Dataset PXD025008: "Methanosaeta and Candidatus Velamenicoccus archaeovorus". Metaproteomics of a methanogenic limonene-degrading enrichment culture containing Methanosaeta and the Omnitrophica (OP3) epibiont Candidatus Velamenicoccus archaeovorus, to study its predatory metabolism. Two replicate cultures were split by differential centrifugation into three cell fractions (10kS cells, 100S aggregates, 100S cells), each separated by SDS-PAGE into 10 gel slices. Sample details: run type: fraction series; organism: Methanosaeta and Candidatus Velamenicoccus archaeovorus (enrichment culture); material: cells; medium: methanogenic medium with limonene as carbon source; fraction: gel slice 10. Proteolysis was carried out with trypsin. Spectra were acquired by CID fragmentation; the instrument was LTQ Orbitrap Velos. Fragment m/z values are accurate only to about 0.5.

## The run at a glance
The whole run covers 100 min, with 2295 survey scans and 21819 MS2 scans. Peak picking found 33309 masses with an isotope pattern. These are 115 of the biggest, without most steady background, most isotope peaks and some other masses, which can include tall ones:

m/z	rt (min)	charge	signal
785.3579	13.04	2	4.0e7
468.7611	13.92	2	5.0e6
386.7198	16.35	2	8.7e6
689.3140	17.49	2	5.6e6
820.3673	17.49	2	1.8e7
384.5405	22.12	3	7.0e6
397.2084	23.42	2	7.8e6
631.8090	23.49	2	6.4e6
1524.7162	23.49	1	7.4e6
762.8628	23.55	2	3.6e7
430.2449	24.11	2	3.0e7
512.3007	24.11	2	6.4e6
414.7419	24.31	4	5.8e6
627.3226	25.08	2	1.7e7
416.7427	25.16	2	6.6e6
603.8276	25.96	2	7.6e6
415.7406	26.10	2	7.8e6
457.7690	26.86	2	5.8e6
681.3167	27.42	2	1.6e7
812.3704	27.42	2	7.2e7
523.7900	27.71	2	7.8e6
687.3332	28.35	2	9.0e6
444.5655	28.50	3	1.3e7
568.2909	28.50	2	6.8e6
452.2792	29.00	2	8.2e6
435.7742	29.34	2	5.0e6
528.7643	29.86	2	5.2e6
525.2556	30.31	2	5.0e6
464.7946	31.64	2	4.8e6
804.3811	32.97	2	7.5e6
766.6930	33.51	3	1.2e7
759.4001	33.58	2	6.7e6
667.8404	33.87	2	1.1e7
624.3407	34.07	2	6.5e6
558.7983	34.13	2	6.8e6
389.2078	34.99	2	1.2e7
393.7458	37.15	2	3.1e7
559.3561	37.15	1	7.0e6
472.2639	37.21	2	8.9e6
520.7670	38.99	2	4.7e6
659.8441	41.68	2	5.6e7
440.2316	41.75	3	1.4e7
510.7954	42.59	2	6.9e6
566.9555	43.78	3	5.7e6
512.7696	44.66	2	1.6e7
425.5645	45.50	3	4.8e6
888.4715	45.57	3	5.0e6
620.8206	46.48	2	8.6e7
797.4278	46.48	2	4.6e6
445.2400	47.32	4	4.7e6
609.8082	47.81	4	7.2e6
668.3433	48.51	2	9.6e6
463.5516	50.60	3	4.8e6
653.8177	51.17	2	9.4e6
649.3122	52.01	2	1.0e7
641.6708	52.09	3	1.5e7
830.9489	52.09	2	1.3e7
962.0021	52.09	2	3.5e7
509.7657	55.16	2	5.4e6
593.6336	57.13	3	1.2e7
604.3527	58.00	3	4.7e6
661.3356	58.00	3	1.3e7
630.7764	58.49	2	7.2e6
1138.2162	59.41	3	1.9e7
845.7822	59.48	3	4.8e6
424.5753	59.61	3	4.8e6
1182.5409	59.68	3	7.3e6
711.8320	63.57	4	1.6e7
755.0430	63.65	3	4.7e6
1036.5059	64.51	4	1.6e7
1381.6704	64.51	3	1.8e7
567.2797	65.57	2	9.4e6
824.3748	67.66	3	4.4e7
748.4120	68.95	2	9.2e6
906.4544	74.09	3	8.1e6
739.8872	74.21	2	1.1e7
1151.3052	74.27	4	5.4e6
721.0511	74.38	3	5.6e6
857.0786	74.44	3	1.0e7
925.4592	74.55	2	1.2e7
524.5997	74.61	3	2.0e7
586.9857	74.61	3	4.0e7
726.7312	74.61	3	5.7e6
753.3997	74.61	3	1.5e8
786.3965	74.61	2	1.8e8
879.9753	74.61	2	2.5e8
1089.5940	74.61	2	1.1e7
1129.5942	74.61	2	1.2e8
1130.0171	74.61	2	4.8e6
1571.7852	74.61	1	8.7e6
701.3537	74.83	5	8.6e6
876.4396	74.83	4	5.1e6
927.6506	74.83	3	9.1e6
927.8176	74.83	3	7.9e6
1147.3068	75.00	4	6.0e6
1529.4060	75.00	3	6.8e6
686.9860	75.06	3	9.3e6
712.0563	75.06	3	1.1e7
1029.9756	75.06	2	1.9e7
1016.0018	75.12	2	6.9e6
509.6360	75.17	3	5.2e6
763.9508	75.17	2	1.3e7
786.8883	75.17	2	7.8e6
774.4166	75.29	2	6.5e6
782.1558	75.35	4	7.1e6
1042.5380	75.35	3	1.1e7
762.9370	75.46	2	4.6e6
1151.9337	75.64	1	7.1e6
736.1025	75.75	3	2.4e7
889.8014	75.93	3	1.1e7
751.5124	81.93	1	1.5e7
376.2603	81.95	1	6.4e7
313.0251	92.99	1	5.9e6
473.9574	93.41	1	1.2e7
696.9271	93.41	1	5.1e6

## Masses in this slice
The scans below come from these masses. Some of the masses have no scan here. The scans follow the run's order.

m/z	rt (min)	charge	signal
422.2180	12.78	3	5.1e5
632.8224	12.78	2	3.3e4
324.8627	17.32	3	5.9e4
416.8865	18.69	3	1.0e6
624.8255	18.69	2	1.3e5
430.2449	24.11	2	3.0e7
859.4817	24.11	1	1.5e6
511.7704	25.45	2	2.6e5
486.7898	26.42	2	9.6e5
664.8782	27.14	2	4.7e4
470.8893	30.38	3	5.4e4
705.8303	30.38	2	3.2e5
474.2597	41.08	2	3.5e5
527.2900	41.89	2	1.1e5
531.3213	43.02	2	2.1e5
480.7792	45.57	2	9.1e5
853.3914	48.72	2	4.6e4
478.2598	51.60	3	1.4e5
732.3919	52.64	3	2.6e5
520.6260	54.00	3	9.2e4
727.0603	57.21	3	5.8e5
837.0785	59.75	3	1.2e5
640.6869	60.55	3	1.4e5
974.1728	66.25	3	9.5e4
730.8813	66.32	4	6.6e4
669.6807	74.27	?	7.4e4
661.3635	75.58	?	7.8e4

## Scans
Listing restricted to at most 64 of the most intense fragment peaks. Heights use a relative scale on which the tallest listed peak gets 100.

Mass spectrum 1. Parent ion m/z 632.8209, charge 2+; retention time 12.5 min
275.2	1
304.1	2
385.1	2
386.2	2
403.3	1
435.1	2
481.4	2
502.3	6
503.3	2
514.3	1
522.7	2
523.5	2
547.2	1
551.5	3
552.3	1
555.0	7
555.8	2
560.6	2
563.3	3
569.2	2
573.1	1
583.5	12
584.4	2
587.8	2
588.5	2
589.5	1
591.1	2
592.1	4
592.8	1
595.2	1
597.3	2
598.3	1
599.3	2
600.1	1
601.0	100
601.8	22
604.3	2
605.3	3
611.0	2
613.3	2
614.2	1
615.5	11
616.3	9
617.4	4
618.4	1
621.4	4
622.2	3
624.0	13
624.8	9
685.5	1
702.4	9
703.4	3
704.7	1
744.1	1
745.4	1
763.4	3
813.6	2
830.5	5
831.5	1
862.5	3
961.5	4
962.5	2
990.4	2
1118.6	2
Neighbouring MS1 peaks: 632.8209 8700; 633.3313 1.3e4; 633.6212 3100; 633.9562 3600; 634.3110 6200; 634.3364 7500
Plausible peptides:
- VGM(+15.99)MQAEVQKK (confidence 0.98)
Assignments: 481.4 y8++, 502.3 y4, 503.3 y4 iso1, 555.0 y9++, 563.3 b5, 583.5 y10++, 613.3 y5-H2O, 624.0 precursor-H2O++, 702.4 y6, 703.4 y6 iso1, 763.4 b7, 830.5 y7, 831.5 y7 iso1, 862.5 b8, 961.5 y8, 990.4 b9

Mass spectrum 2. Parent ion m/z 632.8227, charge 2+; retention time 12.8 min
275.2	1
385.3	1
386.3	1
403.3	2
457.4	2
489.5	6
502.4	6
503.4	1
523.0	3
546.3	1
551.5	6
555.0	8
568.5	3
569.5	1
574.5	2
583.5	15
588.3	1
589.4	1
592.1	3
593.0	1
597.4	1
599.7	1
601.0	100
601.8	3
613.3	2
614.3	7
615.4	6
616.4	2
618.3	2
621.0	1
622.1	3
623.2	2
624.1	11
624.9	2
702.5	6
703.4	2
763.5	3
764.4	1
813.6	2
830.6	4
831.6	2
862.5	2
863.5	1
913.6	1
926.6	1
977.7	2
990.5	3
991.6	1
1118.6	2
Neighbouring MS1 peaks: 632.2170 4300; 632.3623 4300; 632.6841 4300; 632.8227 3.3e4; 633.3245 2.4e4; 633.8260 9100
The same precursor as scan 1 and at about the same time. A modification may sit on another residue here, which would move the fragments between the two sites. Recurring here: that scan's b7, b8, b9, y4, y6, y7, y9++ and y10++.
Plausible peptides:
- VGMM(+15.99)QAEVQKK (confidence 0.95)
- VGM(+15.99)MQAEVQKK (confidence 0.05)
Assignments, taking the likeliest candidate: 489.5 y8++, 502.4 y4, 503.4 y4 iso1, 555.0 y9++, 583.5 y10++, 614.3 y5-NH3, 624.1 precursor-H2O++, 702.5 y6, 703.4 y6 iso1, 763.5 b7, 764.4 b7 iso1, 813.6 y7-NH3, 830.6 y7, 831.6 y7 iso1, 862.5 b8, 863.5 b8 iso1, 990.5 b9, 991.6 b9 iso1

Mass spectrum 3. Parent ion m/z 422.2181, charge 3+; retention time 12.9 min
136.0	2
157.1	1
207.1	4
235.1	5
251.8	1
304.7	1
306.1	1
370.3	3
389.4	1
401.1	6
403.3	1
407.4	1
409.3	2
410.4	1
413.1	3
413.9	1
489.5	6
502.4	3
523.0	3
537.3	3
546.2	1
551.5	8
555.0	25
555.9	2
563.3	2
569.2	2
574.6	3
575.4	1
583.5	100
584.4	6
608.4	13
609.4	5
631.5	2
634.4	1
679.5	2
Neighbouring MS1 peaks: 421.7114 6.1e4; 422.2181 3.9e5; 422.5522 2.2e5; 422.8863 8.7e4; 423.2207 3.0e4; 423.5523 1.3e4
The same neutral mass as scan 2, in a different charge state and at about the same time. The peaks in common include scan 2's y4, y8++, y9++ and y10++.
Plausible peptides:
- VGMM(+15.99)QAEVQKK (confidence 0.80)
- VGM(+15.99)MQAEVQKK (confidence 0.15)
Assignments, taking the likeliest candidate: 235.1 y6+++, 489.5 y8++, 502.4 y4, 555.0 y9++, 583.5 y10++

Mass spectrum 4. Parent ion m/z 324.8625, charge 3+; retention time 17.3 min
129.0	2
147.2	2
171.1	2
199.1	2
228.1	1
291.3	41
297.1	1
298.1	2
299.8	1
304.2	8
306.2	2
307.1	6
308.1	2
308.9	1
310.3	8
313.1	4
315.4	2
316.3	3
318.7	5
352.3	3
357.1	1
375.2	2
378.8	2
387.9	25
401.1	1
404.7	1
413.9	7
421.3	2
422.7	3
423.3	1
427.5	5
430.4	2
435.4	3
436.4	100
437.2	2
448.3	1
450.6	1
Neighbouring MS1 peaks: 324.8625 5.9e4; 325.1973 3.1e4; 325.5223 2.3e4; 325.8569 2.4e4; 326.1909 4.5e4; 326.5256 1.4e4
Plausible peptides:
- TPASLKIDK (confidence 0.99)
Assignments: 171.1 a2, 352.3 y6++, 387.9 y7++, 413.9 b8++, 436.4 y8++

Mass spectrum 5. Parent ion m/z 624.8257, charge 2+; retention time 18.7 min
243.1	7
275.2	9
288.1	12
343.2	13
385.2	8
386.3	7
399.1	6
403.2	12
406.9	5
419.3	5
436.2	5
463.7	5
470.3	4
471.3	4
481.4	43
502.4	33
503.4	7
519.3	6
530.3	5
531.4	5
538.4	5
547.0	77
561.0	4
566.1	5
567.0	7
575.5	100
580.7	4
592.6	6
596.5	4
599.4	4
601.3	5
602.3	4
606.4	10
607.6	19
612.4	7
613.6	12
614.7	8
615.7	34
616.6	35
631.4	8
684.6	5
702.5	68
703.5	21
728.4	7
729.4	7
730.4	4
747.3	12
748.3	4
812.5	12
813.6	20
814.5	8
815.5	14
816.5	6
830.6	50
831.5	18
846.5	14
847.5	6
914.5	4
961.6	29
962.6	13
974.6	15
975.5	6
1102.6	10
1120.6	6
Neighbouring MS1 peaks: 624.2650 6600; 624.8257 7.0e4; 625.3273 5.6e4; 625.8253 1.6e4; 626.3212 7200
Compared with scan 1, the neutral mass is about 15.99 Da lighter. Shared peaks include that scan's y4, y6, y7, y8 and y8++. Moved by the same mass, divided by the ion's charge: scan 1's b7 to 747.3, b8 to 846.5, b9 to 974.6, y9++ to 547.0, y10++ to 575.5.
Plausible peptides:
- VGMMQAEVQKK (confidence 0.99)
Assignments: 275.2 y2, 288.1 b3, 385.2 y3-H2O, 403.2 y3, 419.3 b4, 481.4 y8++, 502.4 y4, 503.4 y4 iso1, 519.3 a5, 530.3 b5-NH3, 547.0 y9++, 575.5 y10++, 601.3 b6-NH3, 615.7 precursor-H2O++, 631.4 y5, 702.5 y6, 703.5 y6 iso1, 729.4 b7-H2O, 747.3 b7, 748.3 b7 iso1, 812.5 y7-H2O, 813.6 y7-NH3, 814.5 y7-NH3 iso1, 830.6 y7, 831.5 y7 iso1, 846.5 b8, 847.5 b8 iso1, 961.6 y8, 962.6 y8 iso1, 974.6 b9, 975.5 b9 iso1, 1102.6 b10

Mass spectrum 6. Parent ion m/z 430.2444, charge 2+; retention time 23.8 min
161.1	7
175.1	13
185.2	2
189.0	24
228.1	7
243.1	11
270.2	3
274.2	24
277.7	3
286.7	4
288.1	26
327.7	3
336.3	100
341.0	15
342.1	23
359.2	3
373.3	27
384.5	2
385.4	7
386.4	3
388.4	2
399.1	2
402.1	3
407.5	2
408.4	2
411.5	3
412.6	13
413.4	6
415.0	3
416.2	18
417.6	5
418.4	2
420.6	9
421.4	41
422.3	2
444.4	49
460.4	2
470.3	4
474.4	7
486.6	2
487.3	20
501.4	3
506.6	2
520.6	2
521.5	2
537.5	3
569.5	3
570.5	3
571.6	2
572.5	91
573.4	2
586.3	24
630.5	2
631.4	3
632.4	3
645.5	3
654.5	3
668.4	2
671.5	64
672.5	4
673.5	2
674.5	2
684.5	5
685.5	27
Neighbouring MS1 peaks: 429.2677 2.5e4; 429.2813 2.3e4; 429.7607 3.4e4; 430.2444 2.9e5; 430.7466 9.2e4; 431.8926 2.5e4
Plausible peptides:
- GMVQAVVR (confidence 0.99)
Assignments: 161.1 a2, 175.1 y1, 189.0 b2, 270.2 b3-H2O, 274.2 y2, 288.1 b3, 336.3 y6++, 373.3 y3, 416.2 b4, 421.4 precursor-H2O++, 444.4 y4, 470.3 b5-NH3, 487.3 b5, 572.5 y5, 573.4 y5 iso1, 586.3 b6, 668.4 b7-NH3, 671.5 y6, 672.5 y6 iso1, 685.5 b7

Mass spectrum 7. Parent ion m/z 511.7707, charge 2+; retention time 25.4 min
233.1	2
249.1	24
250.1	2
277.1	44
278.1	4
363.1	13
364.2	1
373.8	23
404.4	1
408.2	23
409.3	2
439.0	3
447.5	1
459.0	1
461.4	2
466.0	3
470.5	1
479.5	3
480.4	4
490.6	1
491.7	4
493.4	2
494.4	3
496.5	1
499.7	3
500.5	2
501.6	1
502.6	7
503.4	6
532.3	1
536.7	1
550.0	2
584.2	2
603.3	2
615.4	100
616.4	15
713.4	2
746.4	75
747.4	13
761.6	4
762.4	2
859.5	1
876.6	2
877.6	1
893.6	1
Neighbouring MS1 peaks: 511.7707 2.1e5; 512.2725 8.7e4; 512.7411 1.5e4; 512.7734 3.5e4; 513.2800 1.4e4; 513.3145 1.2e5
Plausible peptides:
- YLMPATAQK (confidence 0.99)
Assignments: 249.1 a2, 277.1 b2, 373.8 y7++, 408.2 b3, 409.3 b3 iso1, 615.4 y6, 616.4 y6 iso1, 746.4 y7, 747.4 y7 iso1

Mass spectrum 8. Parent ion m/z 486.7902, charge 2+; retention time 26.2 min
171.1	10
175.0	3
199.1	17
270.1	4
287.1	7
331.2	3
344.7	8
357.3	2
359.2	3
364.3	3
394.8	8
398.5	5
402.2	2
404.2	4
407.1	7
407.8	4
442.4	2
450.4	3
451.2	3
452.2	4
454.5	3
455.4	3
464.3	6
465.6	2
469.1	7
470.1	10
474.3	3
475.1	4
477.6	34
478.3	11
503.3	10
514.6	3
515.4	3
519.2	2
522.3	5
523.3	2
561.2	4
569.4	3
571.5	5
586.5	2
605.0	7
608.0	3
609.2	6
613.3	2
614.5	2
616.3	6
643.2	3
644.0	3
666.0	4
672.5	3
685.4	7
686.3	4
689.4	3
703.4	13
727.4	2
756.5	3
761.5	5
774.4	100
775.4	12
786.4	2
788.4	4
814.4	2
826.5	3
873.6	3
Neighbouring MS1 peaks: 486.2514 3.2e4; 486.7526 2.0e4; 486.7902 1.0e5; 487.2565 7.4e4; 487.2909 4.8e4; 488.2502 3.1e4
Plausible peptides:
- TPASLKIDK (confidence 0.95)
Assignments: 171.1 a2, 199.1 b2, 270.1 b3, 452.2 b5-H2O, 470.1 b5, 477.6 precursor-H2O++, 503.3 y4, 616.3 y5, 685.4 y6-H2O, 703.4 y6, 774.4 y7, 775.4 y7 iso1, 826.5 b8

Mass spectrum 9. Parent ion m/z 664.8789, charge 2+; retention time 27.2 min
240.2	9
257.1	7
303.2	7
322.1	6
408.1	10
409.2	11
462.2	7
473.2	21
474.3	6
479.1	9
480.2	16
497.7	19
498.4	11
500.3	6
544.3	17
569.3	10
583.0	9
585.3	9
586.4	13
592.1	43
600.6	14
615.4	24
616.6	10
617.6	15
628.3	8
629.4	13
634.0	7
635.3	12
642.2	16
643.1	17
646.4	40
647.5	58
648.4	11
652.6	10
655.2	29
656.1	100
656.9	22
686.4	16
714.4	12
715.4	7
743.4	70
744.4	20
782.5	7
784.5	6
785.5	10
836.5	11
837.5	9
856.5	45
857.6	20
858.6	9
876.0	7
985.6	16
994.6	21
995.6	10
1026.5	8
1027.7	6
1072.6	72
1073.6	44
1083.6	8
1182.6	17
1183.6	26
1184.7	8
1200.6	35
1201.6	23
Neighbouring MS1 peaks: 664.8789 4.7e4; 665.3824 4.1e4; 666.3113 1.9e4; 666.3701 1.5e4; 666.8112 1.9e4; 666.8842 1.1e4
Plausible peptides:
- KQSELGAAAGLGVK (confidence 0.99)
Assignments: 240.2 b2-NH3, 257.1 b2, 303.2 y3, 473.2 b4 or y5, 544.3 y6, 569.3 b5-NH3, 586.4 b5, 592.1 b13++ or y13-H2O++, 615.4 y7, 656.1 precursor-H2O++, 686.4 y8, 714.4 b7, 715.4 b7 iso1, 743.4 y9, 744.4 y9 iso1, 785.5 b8, 856.5 y10, 857.6 y10 iso1, 985.6 y11, 1026.5 b11, 1027.7 b11 iso1, 1072.6 y12, 1073.6 y12 iso1, 1083.6 b12, 1182.6 b13, 1183.6 y13-NH3, 1184.7 y13-NH3 iso1, 1200.6 y13, 1201.6 y13 iso1

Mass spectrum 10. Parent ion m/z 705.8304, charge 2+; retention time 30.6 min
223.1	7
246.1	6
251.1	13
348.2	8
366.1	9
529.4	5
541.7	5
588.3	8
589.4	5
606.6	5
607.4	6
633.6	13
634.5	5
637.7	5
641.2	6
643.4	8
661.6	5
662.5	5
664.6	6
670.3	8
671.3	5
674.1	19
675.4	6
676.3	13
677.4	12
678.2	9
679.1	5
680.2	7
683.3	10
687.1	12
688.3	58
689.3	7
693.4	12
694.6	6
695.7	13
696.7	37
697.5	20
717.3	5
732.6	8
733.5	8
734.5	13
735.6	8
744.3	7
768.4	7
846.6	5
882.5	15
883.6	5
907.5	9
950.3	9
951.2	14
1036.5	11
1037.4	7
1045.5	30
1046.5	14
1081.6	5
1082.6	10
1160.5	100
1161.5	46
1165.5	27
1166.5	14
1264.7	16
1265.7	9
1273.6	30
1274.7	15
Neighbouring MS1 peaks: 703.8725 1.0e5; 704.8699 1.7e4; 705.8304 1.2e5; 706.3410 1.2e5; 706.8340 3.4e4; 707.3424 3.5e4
Plausible peptides:
- HLDYNTYEEVK (confidence 0.99)
Assignments: 223.1 a2, 246.1 y2, 251.1 b2, 348.2 b3-H2O, 366.1 b3, 529.4 b4, 643.4 b5, 696.7 precursor-H2O++, 744.3 b6, 768.4 y6, 882.5 y7, 883.6 y7 iso1, 907.5 b7, 1036.5 b8, 1037.4 b8 iso1, 1045.5 y8, 1046.5 y8 iso1, 1160.5 y9, 1161.5 y9 iso1, 1165.5 b9, 1166.5 b9 iso1, 1264.7 b10, 1265.7 b10 iso1, 1273.6 y10, 1274.7 y10 iso1

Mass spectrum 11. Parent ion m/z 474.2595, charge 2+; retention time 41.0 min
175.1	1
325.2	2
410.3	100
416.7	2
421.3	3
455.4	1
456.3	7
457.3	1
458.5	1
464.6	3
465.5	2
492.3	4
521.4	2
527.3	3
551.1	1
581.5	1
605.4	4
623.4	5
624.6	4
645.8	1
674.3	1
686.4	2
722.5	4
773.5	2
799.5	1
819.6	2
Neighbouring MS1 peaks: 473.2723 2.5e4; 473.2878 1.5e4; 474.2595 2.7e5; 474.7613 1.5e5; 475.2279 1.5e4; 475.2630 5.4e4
Plausible peptides:
- GAPVMAFVR (confidence 0.99)
Assignments: 325.2 b4, 410.3 y7++, 421.3 y3, 456.3 b5, 457.3 b5 iso1, 492.3 y4, 527.3 b6, 605.4 y5-H2O, 623.4 y5, 722.5 y6, 773.5 b8, 819.6 y7

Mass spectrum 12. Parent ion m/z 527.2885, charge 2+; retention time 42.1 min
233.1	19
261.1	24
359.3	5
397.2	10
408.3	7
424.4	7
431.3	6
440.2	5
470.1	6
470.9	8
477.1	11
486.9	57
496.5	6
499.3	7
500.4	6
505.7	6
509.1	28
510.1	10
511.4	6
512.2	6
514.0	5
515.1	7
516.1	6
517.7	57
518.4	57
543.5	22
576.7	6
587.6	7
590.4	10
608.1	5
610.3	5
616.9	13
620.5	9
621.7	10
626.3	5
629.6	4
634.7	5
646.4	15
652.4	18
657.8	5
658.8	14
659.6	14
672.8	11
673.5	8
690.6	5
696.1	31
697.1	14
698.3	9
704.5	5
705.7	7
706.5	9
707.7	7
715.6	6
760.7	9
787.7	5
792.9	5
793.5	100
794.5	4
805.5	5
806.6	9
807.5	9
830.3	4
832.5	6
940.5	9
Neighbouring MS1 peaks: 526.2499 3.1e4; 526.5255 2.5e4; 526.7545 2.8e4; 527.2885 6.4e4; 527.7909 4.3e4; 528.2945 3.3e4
Plausible peptides:
- IFFQSGLNK (confidence 0.99)
Assignments: 233.1 a2, 261.1 y2 or b2, 397.2 y7++, 408.3 b3, 431.3 y4, 470.9 y8++, 646.4 y6, 652.4 a6, 793.5 y7, 794.5 y7 iso1, 940.5 y8

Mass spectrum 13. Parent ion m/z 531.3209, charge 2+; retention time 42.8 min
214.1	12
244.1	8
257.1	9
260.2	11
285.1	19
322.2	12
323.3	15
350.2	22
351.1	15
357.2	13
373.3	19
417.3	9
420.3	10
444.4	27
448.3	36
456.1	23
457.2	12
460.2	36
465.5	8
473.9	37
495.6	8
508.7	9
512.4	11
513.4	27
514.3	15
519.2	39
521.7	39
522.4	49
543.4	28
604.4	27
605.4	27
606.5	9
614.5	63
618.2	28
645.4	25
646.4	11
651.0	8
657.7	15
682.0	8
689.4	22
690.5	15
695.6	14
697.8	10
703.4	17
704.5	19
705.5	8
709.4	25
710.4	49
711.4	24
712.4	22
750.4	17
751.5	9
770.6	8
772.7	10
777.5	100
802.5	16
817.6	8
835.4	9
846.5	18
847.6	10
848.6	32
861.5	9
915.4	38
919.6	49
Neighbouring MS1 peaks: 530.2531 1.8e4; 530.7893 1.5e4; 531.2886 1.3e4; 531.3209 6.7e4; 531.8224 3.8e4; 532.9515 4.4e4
Plausible peptides:
- AAAAYAVALIK (confidence 0.99)
Assignments: 214.1 b3, 257.1 a4, 260.2 y2, 285.1 b4, 373.3 y3, 444.4 y4, 448.3 b5, 460.2 y9++, 519.2 b6, 522.4 precursor-H2O++, 543.4 y5, 614.5 y6, 689.4 b8, 777.5 y7, 802.5 b9, 848.6 y8, 915.4 b10, 919.6 y9

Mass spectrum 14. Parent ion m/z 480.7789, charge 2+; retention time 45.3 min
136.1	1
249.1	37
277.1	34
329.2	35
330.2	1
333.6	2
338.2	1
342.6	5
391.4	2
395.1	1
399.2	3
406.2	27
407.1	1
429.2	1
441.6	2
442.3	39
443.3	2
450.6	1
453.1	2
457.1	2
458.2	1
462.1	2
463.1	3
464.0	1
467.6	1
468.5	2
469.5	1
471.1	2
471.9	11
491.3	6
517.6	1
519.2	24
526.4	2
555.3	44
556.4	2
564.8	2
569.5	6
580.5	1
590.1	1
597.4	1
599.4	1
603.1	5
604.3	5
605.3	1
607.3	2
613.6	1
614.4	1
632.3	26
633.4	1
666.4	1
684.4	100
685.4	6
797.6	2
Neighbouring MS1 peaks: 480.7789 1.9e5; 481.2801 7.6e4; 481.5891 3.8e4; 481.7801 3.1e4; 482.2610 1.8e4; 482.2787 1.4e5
Plausible peptides:
- YLEIIPGR (confidence 0.99)
Assignments: 249.1 a2, 277.1 b2, 329.2 y3, 333.6 y6-H2O++, 342.6 y6++, 399.2 y7++, 406.2 b3, 407.1 b3 iso1, 442.3 y4, 443.3 y4 iso1, 471.9 precursor-H2O++, 491.3 a4, 519.2 b4, 555.3 y5, 556.4 y5 iso1, 604.3 a5, 632.3 b5, 633.4 b5 iso1, 684.4 y6, 685.4 y6 iso1

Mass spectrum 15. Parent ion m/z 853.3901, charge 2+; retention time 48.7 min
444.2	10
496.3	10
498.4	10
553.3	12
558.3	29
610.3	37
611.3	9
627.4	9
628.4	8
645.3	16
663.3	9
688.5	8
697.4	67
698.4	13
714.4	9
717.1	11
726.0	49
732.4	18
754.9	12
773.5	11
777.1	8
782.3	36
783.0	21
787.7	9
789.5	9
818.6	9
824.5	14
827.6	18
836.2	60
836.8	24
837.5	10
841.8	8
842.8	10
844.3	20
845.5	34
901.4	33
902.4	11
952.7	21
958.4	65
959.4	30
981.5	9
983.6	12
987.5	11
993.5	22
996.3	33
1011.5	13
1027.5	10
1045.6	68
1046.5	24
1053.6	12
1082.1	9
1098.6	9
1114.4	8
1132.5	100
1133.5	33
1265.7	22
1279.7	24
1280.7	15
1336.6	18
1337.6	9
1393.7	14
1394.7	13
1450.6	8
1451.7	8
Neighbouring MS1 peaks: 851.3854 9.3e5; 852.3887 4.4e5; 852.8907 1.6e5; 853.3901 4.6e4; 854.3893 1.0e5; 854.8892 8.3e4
Plausible peptides: no confident match

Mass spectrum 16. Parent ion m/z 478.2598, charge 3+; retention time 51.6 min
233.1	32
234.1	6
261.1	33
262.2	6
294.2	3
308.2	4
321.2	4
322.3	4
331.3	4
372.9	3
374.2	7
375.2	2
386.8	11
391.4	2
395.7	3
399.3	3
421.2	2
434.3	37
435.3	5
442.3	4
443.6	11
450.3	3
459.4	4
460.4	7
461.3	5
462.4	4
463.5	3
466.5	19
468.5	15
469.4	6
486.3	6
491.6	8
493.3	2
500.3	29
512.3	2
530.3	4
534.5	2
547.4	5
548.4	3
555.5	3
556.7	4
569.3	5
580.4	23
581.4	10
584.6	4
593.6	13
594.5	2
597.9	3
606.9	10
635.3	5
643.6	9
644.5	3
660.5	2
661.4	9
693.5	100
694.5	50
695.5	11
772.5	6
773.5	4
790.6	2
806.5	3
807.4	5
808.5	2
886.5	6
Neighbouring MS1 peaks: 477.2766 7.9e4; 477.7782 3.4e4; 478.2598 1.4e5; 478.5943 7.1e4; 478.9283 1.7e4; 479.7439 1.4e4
Plausible peptides:
- LREMLENILC(+71.04)K (confidence 0.99)
Assignments: 321.2 y2, 331.3 y5++, 386.8 b6++ or y6-H2O++, 395.7 y6++, 399.3 b3, 434.3 y3, 435.3 y3 iso1, 443.6 b7++ or y7-H2O++, 500.3 b8++, 512.3 b4-H2O, 547.4 y4, 660.5 y10++, 661.4 y5, 772.5 b6, 886.5 b7

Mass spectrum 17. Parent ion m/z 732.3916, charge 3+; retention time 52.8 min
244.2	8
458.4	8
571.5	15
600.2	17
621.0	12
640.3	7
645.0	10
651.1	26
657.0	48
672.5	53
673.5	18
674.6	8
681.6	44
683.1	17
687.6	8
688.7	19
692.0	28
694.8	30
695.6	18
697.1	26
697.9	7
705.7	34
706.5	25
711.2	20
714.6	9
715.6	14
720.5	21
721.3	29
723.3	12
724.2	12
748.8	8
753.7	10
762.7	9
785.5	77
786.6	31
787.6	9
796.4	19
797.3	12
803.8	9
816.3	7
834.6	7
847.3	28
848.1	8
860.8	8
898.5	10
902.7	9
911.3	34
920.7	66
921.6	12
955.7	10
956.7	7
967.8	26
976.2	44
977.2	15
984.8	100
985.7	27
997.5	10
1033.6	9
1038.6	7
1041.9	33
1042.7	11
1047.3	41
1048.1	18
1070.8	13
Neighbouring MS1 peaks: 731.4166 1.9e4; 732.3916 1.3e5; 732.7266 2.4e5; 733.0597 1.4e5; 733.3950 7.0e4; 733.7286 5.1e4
Plausible peptides:
- INQM(+15.99)TTEYKDGILTITIPK (confidence 0.99)
Assignments: 244.2 y2, 458.4 y4, 571.5 y5, 600.2 y11++, 621.0 b10++, 640.3 b11-H2O++, 657.0 y17+++, 672.5 y6, 673.5 y6 iso1, 681.6 y12++, 694.8 y18+++, 705.7 b12++, 762.7 b13++, 785.5 y7, 786.6 y7 iso1, 796.4 y14++, 816.3 b7-H2O, 834.6 b7, 847.3 y15++, 898.5 y8, 920.7 y16++, 955.7 y9, 956.7 y9 iso1, 984.8 y17++, 997.5 b8, 1041.9 y18++, 1070.8 y10

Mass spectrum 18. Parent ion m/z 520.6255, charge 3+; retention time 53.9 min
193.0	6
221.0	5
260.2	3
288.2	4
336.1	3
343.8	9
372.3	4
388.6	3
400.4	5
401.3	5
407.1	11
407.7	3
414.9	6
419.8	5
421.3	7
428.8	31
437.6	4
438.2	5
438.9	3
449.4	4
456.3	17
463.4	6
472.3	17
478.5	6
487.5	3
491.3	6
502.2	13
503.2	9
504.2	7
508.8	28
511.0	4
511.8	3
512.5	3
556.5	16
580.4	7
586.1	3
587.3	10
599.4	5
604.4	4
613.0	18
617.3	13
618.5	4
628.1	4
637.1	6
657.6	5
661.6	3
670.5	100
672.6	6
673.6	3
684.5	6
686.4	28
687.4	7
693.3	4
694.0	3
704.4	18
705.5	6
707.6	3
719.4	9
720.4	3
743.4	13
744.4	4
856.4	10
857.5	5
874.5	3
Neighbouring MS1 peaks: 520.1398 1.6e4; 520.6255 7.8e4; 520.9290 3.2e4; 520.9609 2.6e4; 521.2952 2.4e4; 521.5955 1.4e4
Plausible peptides:
- KEESLVGLSDTILR (confidence 0.99)
Assignments: 288.2 y2, 343.8 b6++, 372.3 b7++, 428.8 b8++, 472.3 b9++, 487.5 y9++, 502.2 y4, 580.4 b11++, 587.3 b5 or y11++, 617.3 y5, 618.5 y5 iso1, 686.4 b6, 693.3 b13++, 704.4 y6, 705.5 y6 iso1, 743.4 b7, 744.4 b7 iso1, 856.4 b8, 874.5 y8

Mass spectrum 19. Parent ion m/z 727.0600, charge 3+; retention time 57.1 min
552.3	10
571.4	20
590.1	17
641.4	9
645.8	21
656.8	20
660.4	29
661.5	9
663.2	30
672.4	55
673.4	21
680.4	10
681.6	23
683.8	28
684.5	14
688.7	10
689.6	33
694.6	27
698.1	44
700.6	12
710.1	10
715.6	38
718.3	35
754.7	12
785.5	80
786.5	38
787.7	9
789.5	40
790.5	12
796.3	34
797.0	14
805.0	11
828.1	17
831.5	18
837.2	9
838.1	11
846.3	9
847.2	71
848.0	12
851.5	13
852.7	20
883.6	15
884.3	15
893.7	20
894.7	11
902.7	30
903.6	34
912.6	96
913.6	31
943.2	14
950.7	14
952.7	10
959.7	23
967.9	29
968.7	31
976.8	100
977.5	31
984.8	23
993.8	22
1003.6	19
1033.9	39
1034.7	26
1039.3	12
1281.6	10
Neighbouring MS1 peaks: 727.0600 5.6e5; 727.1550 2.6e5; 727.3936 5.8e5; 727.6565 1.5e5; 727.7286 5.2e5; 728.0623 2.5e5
Relative to scan 17, this peptide measures about 15.99 Da lighter. Recurring here: scan 17's y5, y6, y7, y12++ and y15++. Shifted by that mass, divided by the ion's charge: that scan's b12++ to 698.1, b13++ to 754.7, y16++ to 912.6, y17++ to 976.8, y18++ to 1033.9.
Plausible peptides:
- INQMTTEYKDGILTITIPK (confidence 0.99)
Assignments: 571.4 y5, 641.4 b11++, 672.4 y6, 673.4 y6 iso1, 681.6 y12++, 698.1 b12++, 754.7 b13++, 785.5 y7, 786.5 y7 iso1, 805.0 b14++, 847.2 y15++, 912.6 y16++, 968.7 b17++, 976.8 y17++, 1033.9 y18++, 1281.6 b11

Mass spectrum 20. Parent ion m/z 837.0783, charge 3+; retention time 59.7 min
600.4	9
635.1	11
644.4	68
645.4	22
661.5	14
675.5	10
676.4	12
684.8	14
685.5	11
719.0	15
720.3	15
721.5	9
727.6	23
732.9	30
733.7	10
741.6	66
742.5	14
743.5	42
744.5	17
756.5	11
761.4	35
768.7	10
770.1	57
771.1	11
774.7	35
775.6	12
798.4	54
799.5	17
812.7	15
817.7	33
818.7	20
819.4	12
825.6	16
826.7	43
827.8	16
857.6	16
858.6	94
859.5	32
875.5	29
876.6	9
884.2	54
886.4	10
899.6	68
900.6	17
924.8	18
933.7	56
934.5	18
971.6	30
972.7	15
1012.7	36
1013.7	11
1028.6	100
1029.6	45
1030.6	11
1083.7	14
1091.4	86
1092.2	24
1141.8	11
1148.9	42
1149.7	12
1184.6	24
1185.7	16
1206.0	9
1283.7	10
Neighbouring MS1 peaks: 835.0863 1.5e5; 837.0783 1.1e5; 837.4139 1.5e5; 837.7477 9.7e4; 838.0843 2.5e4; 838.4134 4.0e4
Plausible peptides:
- VNDPANEHTFNELGIDVPIDATK (confidence 0.90)
Assignments: 644.4 y6, 645.4 y6 iso1, 741.6 b13++, 743.5 y7, 744.5 y7 iso1, 770.1 b14++, 826.7 b15++, 858.6 y8, 859.5 y8 iso1, 884.2 b16++, 933.7 b17++, 971.6 y9, 972.7 y9 iso1, 1028.6 y10, 1029.6 y10 iso1, 1091.4 y20++, 1141.8 y11, 1148.9 y21++, 1206.0 y22++

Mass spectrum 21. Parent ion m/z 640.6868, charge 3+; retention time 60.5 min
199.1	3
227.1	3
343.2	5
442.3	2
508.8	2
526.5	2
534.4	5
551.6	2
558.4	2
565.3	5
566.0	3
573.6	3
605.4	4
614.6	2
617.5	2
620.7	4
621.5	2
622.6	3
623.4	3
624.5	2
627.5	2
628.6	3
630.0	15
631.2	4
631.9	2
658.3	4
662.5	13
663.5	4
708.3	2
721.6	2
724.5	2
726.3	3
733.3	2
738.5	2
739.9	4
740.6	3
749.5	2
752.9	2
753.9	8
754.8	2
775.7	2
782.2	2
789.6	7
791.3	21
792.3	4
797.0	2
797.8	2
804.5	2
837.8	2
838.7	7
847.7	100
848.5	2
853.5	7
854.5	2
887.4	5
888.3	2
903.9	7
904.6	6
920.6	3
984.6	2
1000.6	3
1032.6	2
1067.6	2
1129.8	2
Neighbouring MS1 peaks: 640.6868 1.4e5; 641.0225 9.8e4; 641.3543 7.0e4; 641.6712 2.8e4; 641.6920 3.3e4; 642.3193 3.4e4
Plausible peptides:
- ILIDRLEFEEGYVPVK (confidence 0.99)
Assignments: 199.1 a2, 227.1 b2, 343.2 y3, 534.4 y9++, 605.4 y5, 630.0 b10++, 658.3 b11++, 662.5 y6, 663.5 y6 iso1, 739.9 b12++, 789.6 b13++, 791.3 y7 or y13++, 847.7 y14++, 853.5 b7, 854.5 b7 iso1, 887.4 b15++, 903.9 y15++, 920.6 y8, 1000.6 b8

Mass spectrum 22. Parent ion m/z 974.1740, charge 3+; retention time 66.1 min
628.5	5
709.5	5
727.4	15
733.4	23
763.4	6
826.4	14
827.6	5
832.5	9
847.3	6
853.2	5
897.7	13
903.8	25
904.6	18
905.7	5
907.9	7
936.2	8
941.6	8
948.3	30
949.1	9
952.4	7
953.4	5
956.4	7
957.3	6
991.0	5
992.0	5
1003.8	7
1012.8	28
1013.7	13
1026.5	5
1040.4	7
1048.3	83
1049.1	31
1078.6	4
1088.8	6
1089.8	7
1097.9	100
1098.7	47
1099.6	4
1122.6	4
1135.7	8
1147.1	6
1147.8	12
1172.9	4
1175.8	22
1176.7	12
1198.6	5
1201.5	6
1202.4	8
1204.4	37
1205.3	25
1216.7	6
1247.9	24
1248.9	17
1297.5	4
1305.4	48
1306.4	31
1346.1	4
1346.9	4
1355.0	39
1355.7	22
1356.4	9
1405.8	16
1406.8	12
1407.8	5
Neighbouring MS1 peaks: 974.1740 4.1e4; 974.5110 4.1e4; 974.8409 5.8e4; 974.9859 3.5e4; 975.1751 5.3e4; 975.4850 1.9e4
Plausible peptides:
- VLVDSGGVVAESDEANNIFLKPISVNHP (confidence 0.90)
Assignments: 628.5 b7, 709.5 b8-H2O, 727.4 b8, 763.4 y7, 826.4 b9, 827.6 b9 iso1, 897.7 b10 or y26-H2O+++, 936.2 b27+++, 948.3 y17++, 1012.8 y18++, 1026.5 b11, 1048.3 y19++, 1097.9 y20++, 1147.1 y21++, 1175.8 y22++ or b23-H2O++, 1204.4 y23++, 1247.9 y24++, 1305.4 y25++, 1355.0 y26++

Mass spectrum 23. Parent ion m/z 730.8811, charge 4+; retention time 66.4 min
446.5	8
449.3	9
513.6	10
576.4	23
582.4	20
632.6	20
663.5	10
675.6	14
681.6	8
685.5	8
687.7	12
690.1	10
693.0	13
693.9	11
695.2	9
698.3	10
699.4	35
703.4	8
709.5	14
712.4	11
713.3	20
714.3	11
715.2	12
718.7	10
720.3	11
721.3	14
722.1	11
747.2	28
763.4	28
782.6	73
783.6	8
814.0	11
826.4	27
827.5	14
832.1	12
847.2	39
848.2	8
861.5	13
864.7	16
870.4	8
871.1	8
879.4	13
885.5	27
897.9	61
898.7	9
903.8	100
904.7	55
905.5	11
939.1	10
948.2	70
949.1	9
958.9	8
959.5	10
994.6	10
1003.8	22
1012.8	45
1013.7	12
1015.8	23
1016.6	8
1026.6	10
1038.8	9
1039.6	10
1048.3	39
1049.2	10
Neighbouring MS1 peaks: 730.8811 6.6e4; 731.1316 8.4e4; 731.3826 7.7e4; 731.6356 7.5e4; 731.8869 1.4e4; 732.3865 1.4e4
The same neutral mass as scan 22, at another charge and at about the same time. Shared peaks include that scan's b9, b11, y7, y17++, y18++ and y19++.
Plausible peptides:
- VLVDSGGVVAESDEANNIFLKPISVNHP (confidence 0.99)
Assignments: 699.4 y19+++ or a8, 763.4 y7, 782.6 y14++, 826.4 b9, 827.5 b9 iso1, 847.2 y15++, 885.5 b18++, 903.8 y26+++, 948.2 y17++, 1012.8 y18++, 1015.8 b20++, 1026.6 b11, 1048.3 y19++

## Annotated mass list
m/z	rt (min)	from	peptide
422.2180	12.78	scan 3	VGMM(+15.99)QAEVQKK (site uncertain)
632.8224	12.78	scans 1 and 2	VGM(+15.99)MQAEVQKK
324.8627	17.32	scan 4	TPASLKIDK
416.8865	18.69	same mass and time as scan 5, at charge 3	VGMMQAEVQKK
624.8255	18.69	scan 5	VGMMQAEVQKK
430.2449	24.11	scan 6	GMVQAVVR
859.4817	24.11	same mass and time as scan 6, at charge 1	GMVQAVVR
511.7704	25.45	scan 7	YLMPATAQK
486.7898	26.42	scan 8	TPASLKIDK
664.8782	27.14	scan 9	KQSELGAAAGLGVK
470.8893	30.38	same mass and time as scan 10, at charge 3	HLDYNTYEEVK
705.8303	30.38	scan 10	HLDYNTYEEVK
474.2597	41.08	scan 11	GAPVMAFVR
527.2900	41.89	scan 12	IFFQSGLNK
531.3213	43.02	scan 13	AAAAYAVALIK
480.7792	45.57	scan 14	YLEIIPGR
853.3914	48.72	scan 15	unassigned
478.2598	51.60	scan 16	LREMLENILC(+71.04)K
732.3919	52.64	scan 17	INQM(+15.99)TTEYKDGILTITIPK
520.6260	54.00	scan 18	KEESLVGLSDTILR
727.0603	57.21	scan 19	INQMTTEYKDGILTITIPK
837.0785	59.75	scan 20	VNDPANEHTFNELGIDVPIDATK
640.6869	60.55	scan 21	ILIDRLEFEEGYVPVK
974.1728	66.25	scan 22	VLVDSGGVVAESDEANNIFLKPISVNHP
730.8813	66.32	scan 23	VLVDSGGVVAESDEANNIFLKPISVNHP
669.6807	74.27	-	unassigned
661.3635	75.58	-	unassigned